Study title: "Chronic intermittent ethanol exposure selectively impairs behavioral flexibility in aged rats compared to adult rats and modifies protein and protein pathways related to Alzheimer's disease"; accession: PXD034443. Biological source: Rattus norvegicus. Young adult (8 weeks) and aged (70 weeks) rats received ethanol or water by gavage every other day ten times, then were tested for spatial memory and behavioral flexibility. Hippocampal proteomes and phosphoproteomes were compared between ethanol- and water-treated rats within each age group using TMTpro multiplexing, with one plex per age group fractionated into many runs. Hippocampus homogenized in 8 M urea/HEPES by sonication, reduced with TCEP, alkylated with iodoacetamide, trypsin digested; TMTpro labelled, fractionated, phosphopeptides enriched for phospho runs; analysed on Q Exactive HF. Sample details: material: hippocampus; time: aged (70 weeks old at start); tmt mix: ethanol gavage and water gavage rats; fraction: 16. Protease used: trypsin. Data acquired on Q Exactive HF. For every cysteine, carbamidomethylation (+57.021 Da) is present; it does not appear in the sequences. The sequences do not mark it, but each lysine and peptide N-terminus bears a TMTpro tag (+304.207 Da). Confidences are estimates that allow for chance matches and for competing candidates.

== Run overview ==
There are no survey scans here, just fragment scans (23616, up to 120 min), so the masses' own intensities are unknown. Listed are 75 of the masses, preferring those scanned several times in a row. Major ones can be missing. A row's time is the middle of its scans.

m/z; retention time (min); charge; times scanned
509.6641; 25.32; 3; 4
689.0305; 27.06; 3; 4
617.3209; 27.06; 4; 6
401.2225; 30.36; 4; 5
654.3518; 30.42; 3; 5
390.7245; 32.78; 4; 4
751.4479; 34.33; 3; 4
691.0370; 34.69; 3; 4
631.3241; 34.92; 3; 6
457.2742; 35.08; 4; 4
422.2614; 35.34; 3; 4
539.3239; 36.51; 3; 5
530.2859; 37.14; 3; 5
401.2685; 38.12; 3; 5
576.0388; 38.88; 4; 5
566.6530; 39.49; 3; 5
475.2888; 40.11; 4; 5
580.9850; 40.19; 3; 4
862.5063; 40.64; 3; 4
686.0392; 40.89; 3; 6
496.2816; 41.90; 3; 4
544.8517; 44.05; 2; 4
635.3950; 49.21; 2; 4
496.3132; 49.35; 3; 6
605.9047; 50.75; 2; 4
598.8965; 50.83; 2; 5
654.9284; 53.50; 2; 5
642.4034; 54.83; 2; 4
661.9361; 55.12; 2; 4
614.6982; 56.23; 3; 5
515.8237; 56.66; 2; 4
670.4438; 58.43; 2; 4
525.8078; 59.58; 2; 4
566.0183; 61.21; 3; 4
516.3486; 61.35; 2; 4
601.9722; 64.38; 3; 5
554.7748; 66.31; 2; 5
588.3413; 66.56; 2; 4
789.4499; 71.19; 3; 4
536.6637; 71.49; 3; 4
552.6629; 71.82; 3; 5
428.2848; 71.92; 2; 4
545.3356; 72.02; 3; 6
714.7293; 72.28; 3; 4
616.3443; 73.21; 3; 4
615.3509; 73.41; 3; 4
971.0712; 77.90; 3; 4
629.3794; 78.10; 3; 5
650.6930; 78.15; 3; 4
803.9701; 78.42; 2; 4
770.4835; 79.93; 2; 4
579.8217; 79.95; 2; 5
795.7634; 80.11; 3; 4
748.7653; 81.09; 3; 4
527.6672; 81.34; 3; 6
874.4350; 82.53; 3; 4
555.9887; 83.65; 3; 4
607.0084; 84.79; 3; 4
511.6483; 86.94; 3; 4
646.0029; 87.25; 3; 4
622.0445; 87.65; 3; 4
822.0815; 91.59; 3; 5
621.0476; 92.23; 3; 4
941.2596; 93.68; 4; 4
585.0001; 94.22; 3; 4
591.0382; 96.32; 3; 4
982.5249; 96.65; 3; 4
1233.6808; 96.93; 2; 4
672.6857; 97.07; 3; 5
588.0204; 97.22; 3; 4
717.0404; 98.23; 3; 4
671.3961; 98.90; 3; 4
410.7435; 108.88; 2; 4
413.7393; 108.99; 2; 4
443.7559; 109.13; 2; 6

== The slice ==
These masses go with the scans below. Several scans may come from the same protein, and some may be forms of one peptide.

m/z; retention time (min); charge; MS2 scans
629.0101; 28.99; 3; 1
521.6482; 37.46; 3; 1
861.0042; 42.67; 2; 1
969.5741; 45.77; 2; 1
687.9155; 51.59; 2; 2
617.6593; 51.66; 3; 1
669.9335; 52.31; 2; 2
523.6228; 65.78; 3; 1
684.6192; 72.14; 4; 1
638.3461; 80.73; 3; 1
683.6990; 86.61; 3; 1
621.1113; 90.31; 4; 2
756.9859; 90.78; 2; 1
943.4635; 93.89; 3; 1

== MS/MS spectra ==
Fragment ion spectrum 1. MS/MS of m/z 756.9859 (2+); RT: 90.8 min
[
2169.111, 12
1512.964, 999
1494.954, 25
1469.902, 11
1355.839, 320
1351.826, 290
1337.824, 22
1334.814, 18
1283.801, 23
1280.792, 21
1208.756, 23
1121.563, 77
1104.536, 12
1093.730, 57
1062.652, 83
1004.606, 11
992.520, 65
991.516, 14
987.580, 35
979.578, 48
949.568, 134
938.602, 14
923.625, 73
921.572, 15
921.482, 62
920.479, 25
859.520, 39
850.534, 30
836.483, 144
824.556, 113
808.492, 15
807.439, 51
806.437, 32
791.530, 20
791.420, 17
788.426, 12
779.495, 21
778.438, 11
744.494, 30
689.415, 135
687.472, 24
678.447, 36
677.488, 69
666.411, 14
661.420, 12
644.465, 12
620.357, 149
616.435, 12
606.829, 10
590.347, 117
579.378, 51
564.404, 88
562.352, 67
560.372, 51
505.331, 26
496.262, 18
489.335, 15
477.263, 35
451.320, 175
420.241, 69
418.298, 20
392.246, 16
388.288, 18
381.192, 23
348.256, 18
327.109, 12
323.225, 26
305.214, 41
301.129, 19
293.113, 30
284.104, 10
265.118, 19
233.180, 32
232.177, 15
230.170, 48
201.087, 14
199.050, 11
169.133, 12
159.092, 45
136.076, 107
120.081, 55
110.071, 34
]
Top hit: DGIVFLLK, probability 99%
Explained peaks:
- y1, 451.32
- y2, 564.40
- y3, 677.49
- y4, 824.56
- y5, 923.63
- y7, 1093.73
- b1, 420.24
- b2, 477.26
- b3, 590.35
- b4, 689.42
- b5, 836.48
- b6, 949.57
- b7, 1062.65
- a1, 392.25
- a3, 562.35
- a4, 661.42
- a5, 808.49
- a6, 921.57
- p, 1512.96
- Imm-F, 120.08
- tag ion, 305.21

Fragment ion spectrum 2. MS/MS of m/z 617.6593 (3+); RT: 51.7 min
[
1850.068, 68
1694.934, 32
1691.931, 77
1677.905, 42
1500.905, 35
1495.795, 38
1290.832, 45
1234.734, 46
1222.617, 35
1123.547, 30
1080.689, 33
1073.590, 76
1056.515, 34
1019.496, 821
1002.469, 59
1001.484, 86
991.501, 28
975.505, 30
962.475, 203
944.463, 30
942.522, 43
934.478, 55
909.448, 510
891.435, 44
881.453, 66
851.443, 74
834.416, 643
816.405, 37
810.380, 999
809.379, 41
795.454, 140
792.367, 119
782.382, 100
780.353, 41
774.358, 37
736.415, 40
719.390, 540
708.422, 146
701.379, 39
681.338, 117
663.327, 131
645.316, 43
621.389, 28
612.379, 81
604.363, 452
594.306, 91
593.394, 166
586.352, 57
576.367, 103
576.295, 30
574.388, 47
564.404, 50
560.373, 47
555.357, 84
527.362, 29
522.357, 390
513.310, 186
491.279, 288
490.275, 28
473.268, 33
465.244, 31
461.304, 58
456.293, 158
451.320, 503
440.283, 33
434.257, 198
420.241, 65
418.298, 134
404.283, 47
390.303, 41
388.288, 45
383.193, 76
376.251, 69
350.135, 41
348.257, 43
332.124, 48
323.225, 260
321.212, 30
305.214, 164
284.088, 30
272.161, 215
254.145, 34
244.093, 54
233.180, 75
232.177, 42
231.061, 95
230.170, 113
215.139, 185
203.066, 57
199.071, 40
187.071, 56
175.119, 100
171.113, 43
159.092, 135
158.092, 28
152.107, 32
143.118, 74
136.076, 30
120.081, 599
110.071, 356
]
Top hit: DSSSEVFSDAAK, probability 99%
Explained peaks:
- y1, 451.32
- y2, 522.36
- y3, 593.39
- y4, 708.42
- y5, 795.45
- y6, 942.52
- b1, 420.24
- b3, 594.31
- b4, 681.34
- b5, 810.38
- b6, 909.45
- b7, 1056.52
- y3-NH3, 576.37
- b3-H2O, 576.30
- b4-H2O, 663.33
- b5-H2O, 792.37
- b6-H2O, 891.44
- a5, 782.38
- a6, 881.45
- int(FSD-H2O), 332.12
- int(FSD), 350.14
- Imm-F, 120.08
- tag ion, 305.21

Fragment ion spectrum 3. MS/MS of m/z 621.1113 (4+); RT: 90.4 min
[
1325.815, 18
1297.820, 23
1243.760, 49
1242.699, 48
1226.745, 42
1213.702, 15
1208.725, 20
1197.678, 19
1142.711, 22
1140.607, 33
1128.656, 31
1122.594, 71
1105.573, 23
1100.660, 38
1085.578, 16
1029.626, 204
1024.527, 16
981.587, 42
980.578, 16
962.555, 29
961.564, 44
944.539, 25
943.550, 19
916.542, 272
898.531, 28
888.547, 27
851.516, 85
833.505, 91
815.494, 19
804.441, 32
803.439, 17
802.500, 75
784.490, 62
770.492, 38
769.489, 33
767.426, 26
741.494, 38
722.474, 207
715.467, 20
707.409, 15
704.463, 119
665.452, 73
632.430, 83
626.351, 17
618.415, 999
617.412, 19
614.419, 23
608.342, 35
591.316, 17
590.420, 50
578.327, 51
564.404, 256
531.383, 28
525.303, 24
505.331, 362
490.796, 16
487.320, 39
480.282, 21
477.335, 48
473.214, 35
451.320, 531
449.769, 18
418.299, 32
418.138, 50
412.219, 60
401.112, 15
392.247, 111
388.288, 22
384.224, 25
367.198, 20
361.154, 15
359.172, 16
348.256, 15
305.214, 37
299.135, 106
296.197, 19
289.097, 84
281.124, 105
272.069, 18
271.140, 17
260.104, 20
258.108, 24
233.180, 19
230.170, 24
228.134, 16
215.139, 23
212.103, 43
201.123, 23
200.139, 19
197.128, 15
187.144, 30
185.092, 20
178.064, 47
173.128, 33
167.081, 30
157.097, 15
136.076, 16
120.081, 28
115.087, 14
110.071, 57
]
Top hit: SILPSNLLTVCQEGTLK, probability 99%
Explained peaks:
- y1, 451.32
- y2, 564.40
- y3, 665.45
- y4, 722.47
- y5, 851.52
- b1, 392.25
- b2, 505.33
- b3, 618.42
- b4, 715.47
- b5, 802.50
- b6, 916.54
- b7, 1029.63
- b8, 1142.71
- b9, 1243.76
- y4-H2O, 704.46
- y5-H2O, 833.51
- y6-H2O, 961.56
- y6-NH3, 962.56
- b2-H2O, 487.32
- b5-H2O, 784.49
- b6-H2O, 898.53
- a2, 477.34
- a3, 590.42
- a6, 888.55
- int(PS-CO), 157.10
- int(PS-H2O), 167.08
- int(TV-CO), 173.13
- int(PS), 185.09
- int(LT-CO), 187.14
- int(LT-H2O), 197.13
- int(NL-CO), 200.14
- int(TV), 201.12
- int(LT), 215.14
- int(NL), 228.13
- int(QE), 258.11
- int(VC), 260.10
- int(PSN-H2O), 281.12
- int(CQ), 289.10
- int(PSN), 299.14
- int(TVC), 361.15
- int(LPSN), 412.22
- int(CQE), 418.14
- int(PSNLL), 525.30
- int(PSNLLT), 626.35
- tag ion, 305.21

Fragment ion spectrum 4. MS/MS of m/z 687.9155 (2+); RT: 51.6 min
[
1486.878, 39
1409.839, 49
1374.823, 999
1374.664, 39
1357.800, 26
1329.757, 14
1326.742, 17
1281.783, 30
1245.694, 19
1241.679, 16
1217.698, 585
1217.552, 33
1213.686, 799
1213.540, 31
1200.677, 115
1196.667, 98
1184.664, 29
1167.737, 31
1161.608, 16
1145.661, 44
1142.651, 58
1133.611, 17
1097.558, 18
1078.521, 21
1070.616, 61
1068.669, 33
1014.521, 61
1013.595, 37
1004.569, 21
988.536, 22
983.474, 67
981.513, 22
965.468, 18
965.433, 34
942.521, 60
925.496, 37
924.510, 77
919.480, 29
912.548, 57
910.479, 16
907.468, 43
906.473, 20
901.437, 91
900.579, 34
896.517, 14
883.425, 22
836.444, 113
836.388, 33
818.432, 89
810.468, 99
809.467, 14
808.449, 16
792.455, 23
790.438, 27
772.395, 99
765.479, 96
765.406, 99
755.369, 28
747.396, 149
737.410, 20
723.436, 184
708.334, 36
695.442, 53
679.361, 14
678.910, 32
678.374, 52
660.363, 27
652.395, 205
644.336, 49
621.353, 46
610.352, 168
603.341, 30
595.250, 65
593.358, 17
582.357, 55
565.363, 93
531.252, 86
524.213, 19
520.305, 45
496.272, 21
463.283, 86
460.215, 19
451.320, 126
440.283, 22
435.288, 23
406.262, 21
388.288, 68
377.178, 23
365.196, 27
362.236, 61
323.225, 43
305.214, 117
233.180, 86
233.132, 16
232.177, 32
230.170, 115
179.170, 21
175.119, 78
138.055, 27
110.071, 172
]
Top hit: GTFLSNK, probability 99%
Explained peaks:
- y1, 451.32
- y2, 565.36
- y3, 652.40
- y4, 765.48
- y5, 912.55
- y6, 1013.60
- b1, 362.24
- b2, 463.28
- b3, 610.35
- b4, 723.44
- b5, 810.47
- b6, 924.51
- b5-H2O, 792.46
- a2, 435.29
- a3, 582.36
- a4, 695.44
- a6, 896.52
- p-H2O²⁺, 678.91
- p, 1374.82
- tag ion, 305.21

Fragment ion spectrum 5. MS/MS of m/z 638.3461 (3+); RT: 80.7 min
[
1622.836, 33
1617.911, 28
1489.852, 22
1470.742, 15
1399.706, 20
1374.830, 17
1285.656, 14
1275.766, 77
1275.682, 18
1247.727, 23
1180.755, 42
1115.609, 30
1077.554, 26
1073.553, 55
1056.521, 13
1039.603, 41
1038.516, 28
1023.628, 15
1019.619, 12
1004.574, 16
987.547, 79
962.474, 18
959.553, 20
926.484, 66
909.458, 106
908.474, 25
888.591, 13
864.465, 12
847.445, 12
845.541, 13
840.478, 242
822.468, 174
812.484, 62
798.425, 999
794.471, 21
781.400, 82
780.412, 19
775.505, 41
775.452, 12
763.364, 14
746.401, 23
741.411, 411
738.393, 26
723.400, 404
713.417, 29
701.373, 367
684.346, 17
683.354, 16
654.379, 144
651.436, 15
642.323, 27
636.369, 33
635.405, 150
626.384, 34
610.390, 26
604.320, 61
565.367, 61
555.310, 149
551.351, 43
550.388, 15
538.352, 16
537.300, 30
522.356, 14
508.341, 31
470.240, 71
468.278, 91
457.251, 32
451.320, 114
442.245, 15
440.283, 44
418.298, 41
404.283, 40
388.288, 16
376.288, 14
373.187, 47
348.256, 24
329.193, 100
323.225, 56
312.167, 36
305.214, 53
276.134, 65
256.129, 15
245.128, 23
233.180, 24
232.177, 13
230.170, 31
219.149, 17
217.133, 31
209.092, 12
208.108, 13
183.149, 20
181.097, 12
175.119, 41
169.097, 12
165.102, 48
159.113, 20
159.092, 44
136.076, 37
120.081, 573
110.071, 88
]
Top hit: YSVSVFQPPFQPGR, probability 99%
Explained peaks:
- y1, 175.12
- y3, 329.19
- y3²⁺, 165.10
- y4, 457.25
- y5, 604.32
- y6, 701.37
- y7, 798.43
- y8, 926.48
- y9, 1073.55
- b1, 468.28
- b2, 555.31
- b3, 654.38
- b4, 741.41
- b5, 840.48
- b6, 987.55
- b7, 1115.61
- y3-NH3, 312.17
- y6-NH3, 684.35
- y7-NH3, 781.40
- y8-NH3, 909.46
- y9-NH3, 1056.52
- b2-H2O, 537.30
- b3-H2O, 636.37
- b4-H2O, 723.40
- b5-H2O, 822.47
- a1, 440.28
- a3, 626.38
- a4, 713.42
- a5, 812.48
- a6, 959.55
- int(PF-CO), 217.13
- int(PF), 245.13
- int(FQ), 276.13
- int(FQP), 373.19
- int(FQPP), 470.24
- Imm-F, 120.08
- Imm-Y, 136.08
- tag ion, 305.21

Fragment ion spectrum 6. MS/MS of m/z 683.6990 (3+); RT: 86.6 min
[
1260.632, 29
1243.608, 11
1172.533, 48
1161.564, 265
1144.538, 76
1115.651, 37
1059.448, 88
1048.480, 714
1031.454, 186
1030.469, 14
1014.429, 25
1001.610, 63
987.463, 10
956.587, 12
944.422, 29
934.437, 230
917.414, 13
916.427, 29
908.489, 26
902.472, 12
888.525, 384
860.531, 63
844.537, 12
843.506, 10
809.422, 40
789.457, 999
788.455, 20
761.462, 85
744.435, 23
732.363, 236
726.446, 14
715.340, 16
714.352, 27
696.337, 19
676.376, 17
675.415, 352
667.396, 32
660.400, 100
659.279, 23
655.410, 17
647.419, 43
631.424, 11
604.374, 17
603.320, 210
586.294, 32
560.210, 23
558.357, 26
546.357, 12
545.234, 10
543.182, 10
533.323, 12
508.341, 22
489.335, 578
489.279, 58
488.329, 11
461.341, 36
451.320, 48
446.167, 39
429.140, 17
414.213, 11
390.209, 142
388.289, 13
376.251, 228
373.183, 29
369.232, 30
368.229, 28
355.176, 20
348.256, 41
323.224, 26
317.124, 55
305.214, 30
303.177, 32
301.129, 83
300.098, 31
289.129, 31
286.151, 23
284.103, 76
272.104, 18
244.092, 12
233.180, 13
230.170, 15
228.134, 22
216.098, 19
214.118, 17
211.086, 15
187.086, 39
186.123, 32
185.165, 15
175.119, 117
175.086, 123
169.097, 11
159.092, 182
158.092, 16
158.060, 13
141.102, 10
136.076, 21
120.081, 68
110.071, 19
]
Top hit: AIWNVINW(ox)ENVSQR, probability 90%
Explained peaks:
- y1, 175.12
- y2, 303.18
- y3, 390.21
- y4, 489.28
- y5, 603.32
- y6, 732.36
- y7, 934.44
- y8, 1048.48
- y9, 1161.56
- y10, 1260.63
- b1, 376.25
- b2, 489.34
- b3, 675.42
- b4, 789.46
- b5, 888.53
- b6, 1001.61
- b7, 1115.65
- y1-NH3, 158.09
- y2-NH3, 286.15
- y3-NH3, 373.18
- y5-NH3, 586.29
- y6-H2O, 714.35
- y6-NH3, 715.34
- y7-H2O, 916.43
- y7-NH3, 917.41
- y8-H2O, 1030.47
- y8-NH3, 1031.45
- y9-NH3, 1144.54
- y10-NH3, 1243.61
- a1, 348.26
- a2, 461.34
- a3, 647.42
- a4, 761.46
- a5, 860.53
- int(NV-CO), 186.12
- int(NV), 214.12
- int(SQ), 216.10
- int(IN), 228.13
- int(EN), 244.09
- int(NW(ox)-CO), 289.13
- int(WN), 301.13
- int(NW(ox)), 317.12
- int(IWN), 414.21
- int(NW(ox)E), 446.17
- int(W(ox)ENV), 545.23
- int(NW(ox)EN), 560.21
- Imm-W, 159.09
- tag ion, 305.21

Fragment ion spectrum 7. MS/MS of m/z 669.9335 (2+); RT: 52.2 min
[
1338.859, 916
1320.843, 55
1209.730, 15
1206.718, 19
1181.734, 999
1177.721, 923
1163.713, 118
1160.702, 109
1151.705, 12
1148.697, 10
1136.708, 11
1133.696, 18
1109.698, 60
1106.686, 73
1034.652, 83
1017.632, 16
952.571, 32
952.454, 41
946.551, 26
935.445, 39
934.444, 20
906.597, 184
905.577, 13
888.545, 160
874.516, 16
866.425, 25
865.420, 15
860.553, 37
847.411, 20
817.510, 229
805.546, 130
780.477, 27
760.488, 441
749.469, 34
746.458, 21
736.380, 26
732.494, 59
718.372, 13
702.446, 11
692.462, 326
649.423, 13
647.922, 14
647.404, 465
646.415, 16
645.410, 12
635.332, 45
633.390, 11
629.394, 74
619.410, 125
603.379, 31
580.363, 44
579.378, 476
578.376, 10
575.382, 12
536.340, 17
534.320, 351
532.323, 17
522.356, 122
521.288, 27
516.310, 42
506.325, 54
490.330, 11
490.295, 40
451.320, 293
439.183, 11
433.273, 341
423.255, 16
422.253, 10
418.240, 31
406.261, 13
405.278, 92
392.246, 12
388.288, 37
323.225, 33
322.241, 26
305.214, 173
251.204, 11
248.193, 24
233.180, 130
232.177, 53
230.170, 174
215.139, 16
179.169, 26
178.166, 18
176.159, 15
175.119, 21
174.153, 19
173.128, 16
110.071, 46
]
Top hit: QTLLGAK, probability 99%
Explained peaks:
- y1, 451.32
- y2, 522.36
- y3, 579.38
- y4, 692.46
- y5, 805.55
- y6, 906.60
- b1, 433.27
- b2, 534.32
- b3, 647.40
- b4, 760.49
- b5, 817.51
- b6, 888.55
- b2-H2O, 516.31
- b3-H2O, 629.39
- a1, 405.28
- a2, 506.33
- a3, 619.41
- a4, 732.49
- a6, 860.55
- p, 1338.86
- int(TL), 215.14
- tag ion, 305.21

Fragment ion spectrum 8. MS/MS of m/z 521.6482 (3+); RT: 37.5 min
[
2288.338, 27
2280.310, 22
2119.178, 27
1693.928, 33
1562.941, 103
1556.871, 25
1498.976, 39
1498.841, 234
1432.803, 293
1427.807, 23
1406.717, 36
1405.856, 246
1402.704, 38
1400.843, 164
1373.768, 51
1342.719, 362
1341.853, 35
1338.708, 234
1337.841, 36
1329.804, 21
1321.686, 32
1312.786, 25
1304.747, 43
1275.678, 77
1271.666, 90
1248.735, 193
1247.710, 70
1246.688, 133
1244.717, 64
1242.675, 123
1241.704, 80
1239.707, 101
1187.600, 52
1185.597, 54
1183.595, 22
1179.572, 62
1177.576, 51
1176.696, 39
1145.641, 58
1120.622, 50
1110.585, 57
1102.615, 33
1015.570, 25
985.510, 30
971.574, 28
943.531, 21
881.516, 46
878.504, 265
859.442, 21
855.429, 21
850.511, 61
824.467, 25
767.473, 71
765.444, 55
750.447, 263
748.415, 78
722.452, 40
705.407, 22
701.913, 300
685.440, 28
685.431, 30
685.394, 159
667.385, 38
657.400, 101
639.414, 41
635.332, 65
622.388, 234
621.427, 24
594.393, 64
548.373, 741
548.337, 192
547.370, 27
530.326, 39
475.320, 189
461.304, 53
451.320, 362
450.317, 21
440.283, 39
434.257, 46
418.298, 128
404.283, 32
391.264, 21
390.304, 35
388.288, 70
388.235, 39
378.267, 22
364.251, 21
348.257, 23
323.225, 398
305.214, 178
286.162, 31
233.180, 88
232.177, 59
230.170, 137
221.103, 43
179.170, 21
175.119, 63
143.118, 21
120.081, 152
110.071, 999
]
Top hit: IGFQQHPK, probability 99%
Explained peaks:
- y1, 451.32
- y2, 548.37
- y3, 685.43
- y7, 1145.64
- b1, 418.30
- b2, 475.32
- b3, 622.39
- b4, 750.45
- b5, 878.50
- b6, 1015.57
- a1, 390.30
- a3, 594.39
- a4, 722.45
- a5, 850.51
- Imm-H, 110.07
- Imm-F, 120.08
- tag ion, 305.21

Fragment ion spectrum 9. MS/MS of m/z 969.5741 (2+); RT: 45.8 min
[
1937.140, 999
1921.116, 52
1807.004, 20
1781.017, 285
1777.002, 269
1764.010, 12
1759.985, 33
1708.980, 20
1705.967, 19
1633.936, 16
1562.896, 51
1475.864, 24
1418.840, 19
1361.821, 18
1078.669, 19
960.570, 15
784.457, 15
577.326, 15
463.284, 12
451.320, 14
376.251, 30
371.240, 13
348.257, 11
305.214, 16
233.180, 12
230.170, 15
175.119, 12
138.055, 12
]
Top hit: ASGGPSVFQKPVR, probability 90%
Explained peaks:
- y1, 175.12
- y3, 371.24
- y6, 1078.67
- y9, 1361.82
- y10, 1418.84
- y11, 1475.86
- y12, 1562.90
- b1, 376.25
- b2, 463.28
- b4, 577.33
- b10²⁺, 784.46
- a1, 348.26
- p-H2O²⁺, 960.57
- tag ion, 305.21

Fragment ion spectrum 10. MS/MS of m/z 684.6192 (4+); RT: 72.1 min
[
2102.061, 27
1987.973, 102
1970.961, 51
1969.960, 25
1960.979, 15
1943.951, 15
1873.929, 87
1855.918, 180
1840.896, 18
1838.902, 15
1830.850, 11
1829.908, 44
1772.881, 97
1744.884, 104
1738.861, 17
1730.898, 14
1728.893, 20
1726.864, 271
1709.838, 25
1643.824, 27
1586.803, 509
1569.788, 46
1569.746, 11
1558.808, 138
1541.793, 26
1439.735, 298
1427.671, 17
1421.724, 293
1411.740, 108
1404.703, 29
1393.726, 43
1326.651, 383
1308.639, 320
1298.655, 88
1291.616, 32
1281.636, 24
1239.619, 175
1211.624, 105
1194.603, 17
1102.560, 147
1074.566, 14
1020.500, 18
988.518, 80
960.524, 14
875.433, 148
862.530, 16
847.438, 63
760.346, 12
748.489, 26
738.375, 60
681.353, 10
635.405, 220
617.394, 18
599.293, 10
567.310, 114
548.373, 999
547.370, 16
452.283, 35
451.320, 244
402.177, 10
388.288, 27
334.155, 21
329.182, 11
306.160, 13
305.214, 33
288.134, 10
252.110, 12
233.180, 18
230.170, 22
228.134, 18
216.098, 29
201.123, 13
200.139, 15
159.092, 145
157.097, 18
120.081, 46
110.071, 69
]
Top hit: FN(deam)GGGHINHSIFWTNLSPK, probability 99%
Explained peaks:
- y1, 451.32
- y2, 548.37
- y3, 635.41
- y4, 748.49
- y5, 862.53
- b1, 452.28
- b2, 567.31
- b4, 681.35
- b5, 738.38
- b6, 875.43
- b7, 988.52
- b8, 1102.56
- b9, 1239.62
- b10, 1326.65
- b11, 1439.74
- b12, 1586.80
- b13, 1772.88
- b14, 1873.93
- b15, 1987.97
- y3-H2O, 617.39
- b10-H2O, 1308.64
- b11-H2O, 1421.72
- b12-NH3, 1569.79
- b14-H2O, 1855.92
- b15-H2O, 1969.96
- b15-NH3, 1970.96
- a6, 847.44
- a7, 960.52
- a8, 1074.57
- a9, 1211.62
- a10, 1298.66
- a11, 1411.74
- a12, 1558.81
- a13, 1744.88
- int(IN-CO), 200.14
- int(SI), 201.12
- int(TN), 216.10
- int(IN), 228.13
- int(NH), 252.11
- int(WT), 288.13
- int(FW-CO), 306.16
- int(TNL), 329.18
- int(FW), 334.16
- int(WTN), 402.18
- Imm-H, 110.07
- Imm-F, 120.08
- Imm-W, 159.09
- tag ion, 305.21

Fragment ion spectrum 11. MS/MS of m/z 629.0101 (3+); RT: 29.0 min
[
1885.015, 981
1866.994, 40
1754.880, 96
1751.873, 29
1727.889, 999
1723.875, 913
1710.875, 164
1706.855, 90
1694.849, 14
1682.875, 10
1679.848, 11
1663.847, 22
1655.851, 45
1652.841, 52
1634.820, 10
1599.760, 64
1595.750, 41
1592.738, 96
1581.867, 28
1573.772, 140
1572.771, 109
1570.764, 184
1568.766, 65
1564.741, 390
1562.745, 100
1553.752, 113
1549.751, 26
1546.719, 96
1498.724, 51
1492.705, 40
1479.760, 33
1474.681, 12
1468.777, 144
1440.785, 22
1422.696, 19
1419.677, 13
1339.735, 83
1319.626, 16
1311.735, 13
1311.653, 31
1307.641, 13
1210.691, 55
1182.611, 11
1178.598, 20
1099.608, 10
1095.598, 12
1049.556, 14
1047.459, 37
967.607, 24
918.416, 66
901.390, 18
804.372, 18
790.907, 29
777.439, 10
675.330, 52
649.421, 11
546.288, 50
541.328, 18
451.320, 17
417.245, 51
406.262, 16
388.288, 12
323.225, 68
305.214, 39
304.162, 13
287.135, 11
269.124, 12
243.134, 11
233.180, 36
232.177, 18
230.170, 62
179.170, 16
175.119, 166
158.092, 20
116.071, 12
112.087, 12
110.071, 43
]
Top hit: TKENEEELER, probability 99%
Explained peaks:
- y1, 175.12
- y2, 304.16
- y3, 417.25
- y4, 546.29
- y5, 675.33
- y6, 804.37
- y7, 918.42
- y8, 1047.46
- y9, 1479.76
- b1, 406.26
- b3, 967.61
- b4²⁺, 541.33
- b5, 1210.69
- b6, 1339.74
- b7, 1468.78
- b8, 1581.87
- y1-NH3, 158.09
- y2-NH3, 287.14
- y7-NH3, 901.39
- a6, 1311.74
- a7, 1440.79
- p, 1885.02
- Imm-R-NH3, 112.09
- tag ion, 305.21

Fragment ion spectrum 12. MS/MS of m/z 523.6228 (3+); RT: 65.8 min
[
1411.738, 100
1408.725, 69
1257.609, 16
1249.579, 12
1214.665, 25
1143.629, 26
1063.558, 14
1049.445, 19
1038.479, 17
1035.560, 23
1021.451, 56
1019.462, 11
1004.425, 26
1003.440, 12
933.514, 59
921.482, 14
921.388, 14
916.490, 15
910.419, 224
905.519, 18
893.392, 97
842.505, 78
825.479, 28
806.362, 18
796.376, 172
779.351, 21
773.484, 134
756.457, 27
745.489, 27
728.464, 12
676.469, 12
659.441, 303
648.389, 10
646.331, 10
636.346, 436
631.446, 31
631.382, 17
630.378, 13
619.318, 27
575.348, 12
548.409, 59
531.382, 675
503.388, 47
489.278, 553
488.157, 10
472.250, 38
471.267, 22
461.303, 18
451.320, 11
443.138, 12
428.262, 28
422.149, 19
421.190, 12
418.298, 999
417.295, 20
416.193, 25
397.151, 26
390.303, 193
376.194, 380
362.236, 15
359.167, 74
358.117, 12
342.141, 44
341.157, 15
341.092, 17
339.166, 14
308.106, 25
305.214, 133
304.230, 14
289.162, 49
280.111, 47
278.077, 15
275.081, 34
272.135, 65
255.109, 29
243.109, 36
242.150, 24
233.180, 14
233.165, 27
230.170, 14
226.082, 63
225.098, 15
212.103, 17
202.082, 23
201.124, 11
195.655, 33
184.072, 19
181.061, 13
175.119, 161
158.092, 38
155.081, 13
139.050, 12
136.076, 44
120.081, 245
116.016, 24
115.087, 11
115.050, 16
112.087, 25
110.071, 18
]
Top hit: IIQNCFLSNR, probability 99%
Explained peaks:
- y1, 175.12
- y2, 289.16
- y3, 376.19
- y4, 489.28
- y5, 636.35
- y6, 796.38
- y7, 910.42
- y8, 1038.48
- b1, 418.30
- b2, 531.38
- b3, 659.44
- b4, 773.48
- b5, 933.51
- y1-NH3, 158.09
- y2-NH3, 272.14
- y3-NH3, 359.17
- y4-H2O, 471.27
- y4-NH3, 472.25
- y5-NH3, 619.32
- y6-NH3, 779.35
- y7-NH3, 893.39
- y8-NH3, 1021.45
- b4-NH3, 756.46
- b5-NH3, 916.49
- b6-NH3, 1063.56
- a1, 390.30
- a2, 503.39
- a3, 631.45
- a4, 745.49
- a5, 905.52
- int(SN-H2O), 184.07
- int(LS), 201.12
- int(SN), 202.08
- int(IQ), 242.15
- int(QN), 243.11
- int(NC), 275.08
- int(CF-CO), 280.11
- int(CF), 308.11
- int(CFL), 421.19
- int(NCF), 422.15
- Imm-R-NH3, 112.09
- Imm-F, 120.08
- tag ion, 305.21

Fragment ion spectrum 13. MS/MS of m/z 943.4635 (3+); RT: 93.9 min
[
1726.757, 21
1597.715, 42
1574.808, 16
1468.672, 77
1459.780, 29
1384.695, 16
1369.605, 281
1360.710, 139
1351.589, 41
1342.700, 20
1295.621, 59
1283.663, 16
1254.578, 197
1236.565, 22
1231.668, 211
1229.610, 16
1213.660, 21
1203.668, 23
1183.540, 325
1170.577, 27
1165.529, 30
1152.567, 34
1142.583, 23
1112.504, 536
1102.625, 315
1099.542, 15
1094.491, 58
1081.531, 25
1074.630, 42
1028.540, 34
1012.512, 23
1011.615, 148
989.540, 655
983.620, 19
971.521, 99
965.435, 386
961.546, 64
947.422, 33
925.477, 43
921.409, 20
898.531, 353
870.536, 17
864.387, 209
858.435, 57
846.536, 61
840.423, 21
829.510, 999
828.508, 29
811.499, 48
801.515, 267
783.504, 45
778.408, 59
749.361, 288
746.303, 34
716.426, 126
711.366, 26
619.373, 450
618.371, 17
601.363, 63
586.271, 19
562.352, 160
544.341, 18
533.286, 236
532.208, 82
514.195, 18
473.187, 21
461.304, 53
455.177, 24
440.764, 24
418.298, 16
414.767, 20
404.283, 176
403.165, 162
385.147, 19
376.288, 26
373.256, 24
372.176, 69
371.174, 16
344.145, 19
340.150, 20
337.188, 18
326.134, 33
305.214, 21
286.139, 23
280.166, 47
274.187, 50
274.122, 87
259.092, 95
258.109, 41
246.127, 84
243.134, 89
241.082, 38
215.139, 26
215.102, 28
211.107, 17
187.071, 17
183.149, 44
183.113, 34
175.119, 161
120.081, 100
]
Top hit: VGTGPICLEEVDAAFTDTDCVVR, probability 99%
Explained peaks:
- y1, 175.12
- y2, 274.19
- y3, 373.26
- y4, 533.29
- y6, 749.36
- y7, 864.39
- y8, 965.44
- y9, 1112.50
- y10, 1183.54
- y11, 1254.58
- y12, 1369.61
- y13, 1468.67
- y14, 1597.72
- y15, 1726.76
- b1, 404.28
- b2, 461.30
- b3, 562.35
- b4, 619.37
- b5, 716.43
- b6, 829.51
- b7, 989.54
- b8, 1102.63
- b9, 1231.67
- b10, 1360.71
- b11, 1459.78
- b12, 1574.81
- y8-H2O, 947.42
- y9-H2O, 1094.49
- y10-H2O, 1165.53
- y11-H2O, 1236.57
- y12-H2O, 1351.59
- b3-H2O, 544.34
- b4-H2O, 601.36
- b6-H2O, 811.50
- b7-H2O, 971.52
- b9-H2O, 1213.66
- b10-H2O, 1342.70
- a1, 376.29
- a6, 801.52
- a7, 961.55
- a8, 1074.63
- a9, 1203.67
- int(DA), 187.07
- int(VD), 215.10
- int(LE-CO), 215.14
- int(EE-H2O), 241.08
- int(LE), 243.13
- int(IC-CO), 246.13
- int(DAA), 258.11
- int(EE), 259.09
- int(IC), 274.12
- int(VDA), 286.14
- int(EVD-H2O), 326.13
- int(EVD), 344.15
- int(PIC), 371.17
- int(LEE), 372.18
- int(CLE), 403.17
- int(EEVD), 473.19
- int(CLEE), 532.21
- Imm-F, 120.08
- tag ion, 305.21

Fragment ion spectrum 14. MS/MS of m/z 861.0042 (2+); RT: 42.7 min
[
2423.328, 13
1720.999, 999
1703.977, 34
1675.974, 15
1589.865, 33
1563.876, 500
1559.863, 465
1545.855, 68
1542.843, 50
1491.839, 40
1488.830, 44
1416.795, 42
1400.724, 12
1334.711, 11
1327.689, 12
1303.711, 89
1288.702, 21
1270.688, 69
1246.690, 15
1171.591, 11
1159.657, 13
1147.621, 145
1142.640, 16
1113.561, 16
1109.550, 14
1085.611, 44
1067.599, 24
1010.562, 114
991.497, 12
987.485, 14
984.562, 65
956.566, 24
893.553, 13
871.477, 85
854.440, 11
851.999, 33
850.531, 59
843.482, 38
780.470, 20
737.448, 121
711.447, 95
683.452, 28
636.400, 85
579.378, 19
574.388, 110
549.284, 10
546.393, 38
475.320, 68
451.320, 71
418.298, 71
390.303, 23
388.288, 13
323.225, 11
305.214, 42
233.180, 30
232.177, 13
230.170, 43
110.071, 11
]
Top hit: LGVHCITGQK, probability 99%
Explained peaks:
- y1, 451.32
- y2, 579.38
- y3, 636.40
- y4, 737.45
- y5, 850.53
- y6, 1010.56
- y7, 1147.62
- y8, 1246.69
- y9, 1303.71
- b1, 418.30
- b2, 475.32
- b3, 574.39
- b4, 711.45
- b5, 871.48
- b6, 984.56
- b7, 1085.61
- b8, 1142.64
- b9, 1270.69
- b7-H2O, 1067.60
- a1, 390.30
- a3, 546.39
- a4, 683.45
- a5, 843.48
- a6, 956.57
- p-H2O²⁺, 852.00
- p, 1721.00
- Imm-H, 110.07
- tag ion, 305.21

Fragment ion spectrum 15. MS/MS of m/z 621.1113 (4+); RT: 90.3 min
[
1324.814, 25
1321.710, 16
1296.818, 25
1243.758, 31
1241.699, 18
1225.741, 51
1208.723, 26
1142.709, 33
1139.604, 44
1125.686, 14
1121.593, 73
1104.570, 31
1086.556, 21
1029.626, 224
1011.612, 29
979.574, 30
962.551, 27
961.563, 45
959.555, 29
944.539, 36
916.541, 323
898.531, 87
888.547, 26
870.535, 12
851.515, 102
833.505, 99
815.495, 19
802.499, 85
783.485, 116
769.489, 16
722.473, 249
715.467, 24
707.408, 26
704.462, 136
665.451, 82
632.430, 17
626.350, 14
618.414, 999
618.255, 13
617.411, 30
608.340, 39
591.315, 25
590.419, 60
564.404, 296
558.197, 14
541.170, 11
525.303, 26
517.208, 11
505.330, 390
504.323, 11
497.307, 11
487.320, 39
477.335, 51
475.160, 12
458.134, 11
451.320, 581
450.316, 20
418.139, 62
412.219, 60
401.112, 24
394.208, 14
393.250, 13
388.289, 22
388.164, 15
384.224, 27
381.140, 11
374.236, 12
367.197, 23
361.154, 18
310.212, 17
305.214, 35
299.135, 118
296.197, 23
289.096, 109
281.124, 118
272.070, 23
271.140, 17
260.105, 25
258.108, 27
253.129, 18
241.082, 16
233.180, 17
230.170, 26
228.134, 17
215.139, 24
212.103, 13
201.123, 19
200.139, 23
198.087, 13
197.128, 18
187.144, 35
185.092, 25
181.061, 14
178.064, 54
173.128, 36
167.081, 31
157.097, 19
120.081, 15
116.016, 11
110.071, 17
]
The same precursor as scan 3 and at about the same time. Recurring here: that scan's b7, b8, b9, y1, y2, y3, y4 and y5.
Top hit: SILPSNLLTVCQEGTLK, probability 99%
Explained peaks:
- y1, 451.32
- y2, 564.40
- y3, 665.45
- y4, 722.47
- y5, 851.52
- y6, 979.57
- y7, 1139.60
- b2, 505.33
- b3, 618.41
- b4, 715.47
- b5, 802.50
- b6, 916.54
- b7, 1029.63
- b8, 1142.71
- b9, 1243.76
- y4-H2O, 704.46
- y5-H2O, 833.51
- y6-H2O, 961.56
- y6-NH3, 962.55
- y7-H2O, 1121.59
- y9-H2O, 1321.71
- b2-H2O, 487.32
- b6-H2O, 898.53
- b7-H2O, 1011.61
- b8-NH3, 1125.69
- b9-H2O, 1225.74
- b10-H2O, 1324.81
- a2, 477.34
- a3, 590.42
- a6, 888.55
- int(PS-CO), 157.10
- int(PS-H2O), 167.08
- int(TV-CO), 173.13
- int(PS), 185.09
- int(LT-CO), 187.14
- int(LT-H2O), 197.13
- int(NL-CO), 200.14
- int(TV), 201.12
- int(LT), 215.14
- int(NL), 228.13
- int(QE), 258.11
- int(VC), 260.11
- int(PSN-H2O), 281.12
- int(CQ), 289.10
- int(PSN), 299.14
- int(TVC), 361.15
- int(VCQ), 388.16
- int(LPSN), 412.22
- int(CQE), 418.14
- int(CQEG), 475.16
- int(VCQE), 517.21
- int(PSNLL), 525.30
- int(PSNLLT), 626.35
- tag ion, 305.21

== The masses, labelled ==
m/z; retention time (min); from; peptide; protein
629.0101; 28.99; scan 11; TKENEEELER; Pi4ka
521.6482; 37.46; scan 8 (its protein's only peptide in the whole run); IGFQQHPK; Tp53bp1 (rests on one peptide)
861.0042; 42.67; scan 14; LGVHCITGQK; Brsk1
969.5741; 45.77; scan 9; ASGGPSVFQKPVR; Brsk1
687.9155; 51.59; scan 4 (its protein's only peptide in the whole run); GTFLSNK; Ipcef1 (rests on one peptide)
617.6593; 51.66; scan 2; DSSSEVFSDAAK; Arhgap21
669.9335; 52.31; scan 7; QTLLGAK; Arhgap21
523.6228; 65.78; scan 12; IIQNCFLSNR; Pi4ka
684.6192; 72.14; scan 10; FN(deam)GGGHINHSIFWTNLSPK; Sod2
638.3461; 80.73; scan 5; YSVSVFQPPFQPGR; Usp19
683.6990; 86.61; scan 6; AIWNVINW(ox)ENVSQR; Sod2
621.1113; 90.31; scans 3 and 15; SILPSNLLTVCQEGTLK; Pi4ka
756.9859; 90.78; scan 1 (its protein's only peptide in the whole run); DGIVFLLK; Vangl2 (rests on one peptide)
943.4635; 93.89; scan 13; VGTGPICLEEVDAAFTDTDCVVR; Usp19

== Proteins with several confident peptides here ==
- Scans 2 and 7: 2 peptides of Rho GTPase-activating protein 21 (Arhgap21, A0A8I6GDA1). These scans cover residues 954-965 and 1115-1121 of its 1981 residues.
- Scans 3, 11, 12 and 15: 3 peptides of Phosphatidylinositol 4-kinase alpha (Pi4ka, O08662). These scans cover residues 230-246, 951-960 and 2071-2080 of its 2096 residues.
- Scans 5 and 13: 2 peptides of Ubiquitin carboxyl-terminal hydrolase 19 (Usp19, Q6J1Y9). These scans cover residues 71-93 and 905-918 of its 1357 residues.
- Scans 6 and 10: 2 peptides of Superoxide dismutase [Mn], mitochondrial (Sod2, P07895). These scans cover residues 90-108 and 203-216 of its 222 residues.
- Scans 9 and 14: 2 peptides of Serine/threonine-protein kinase BRSK1 (Brsk1, B2DD29). These scans cover residues 50-59 and 650-662 of its 778 residues.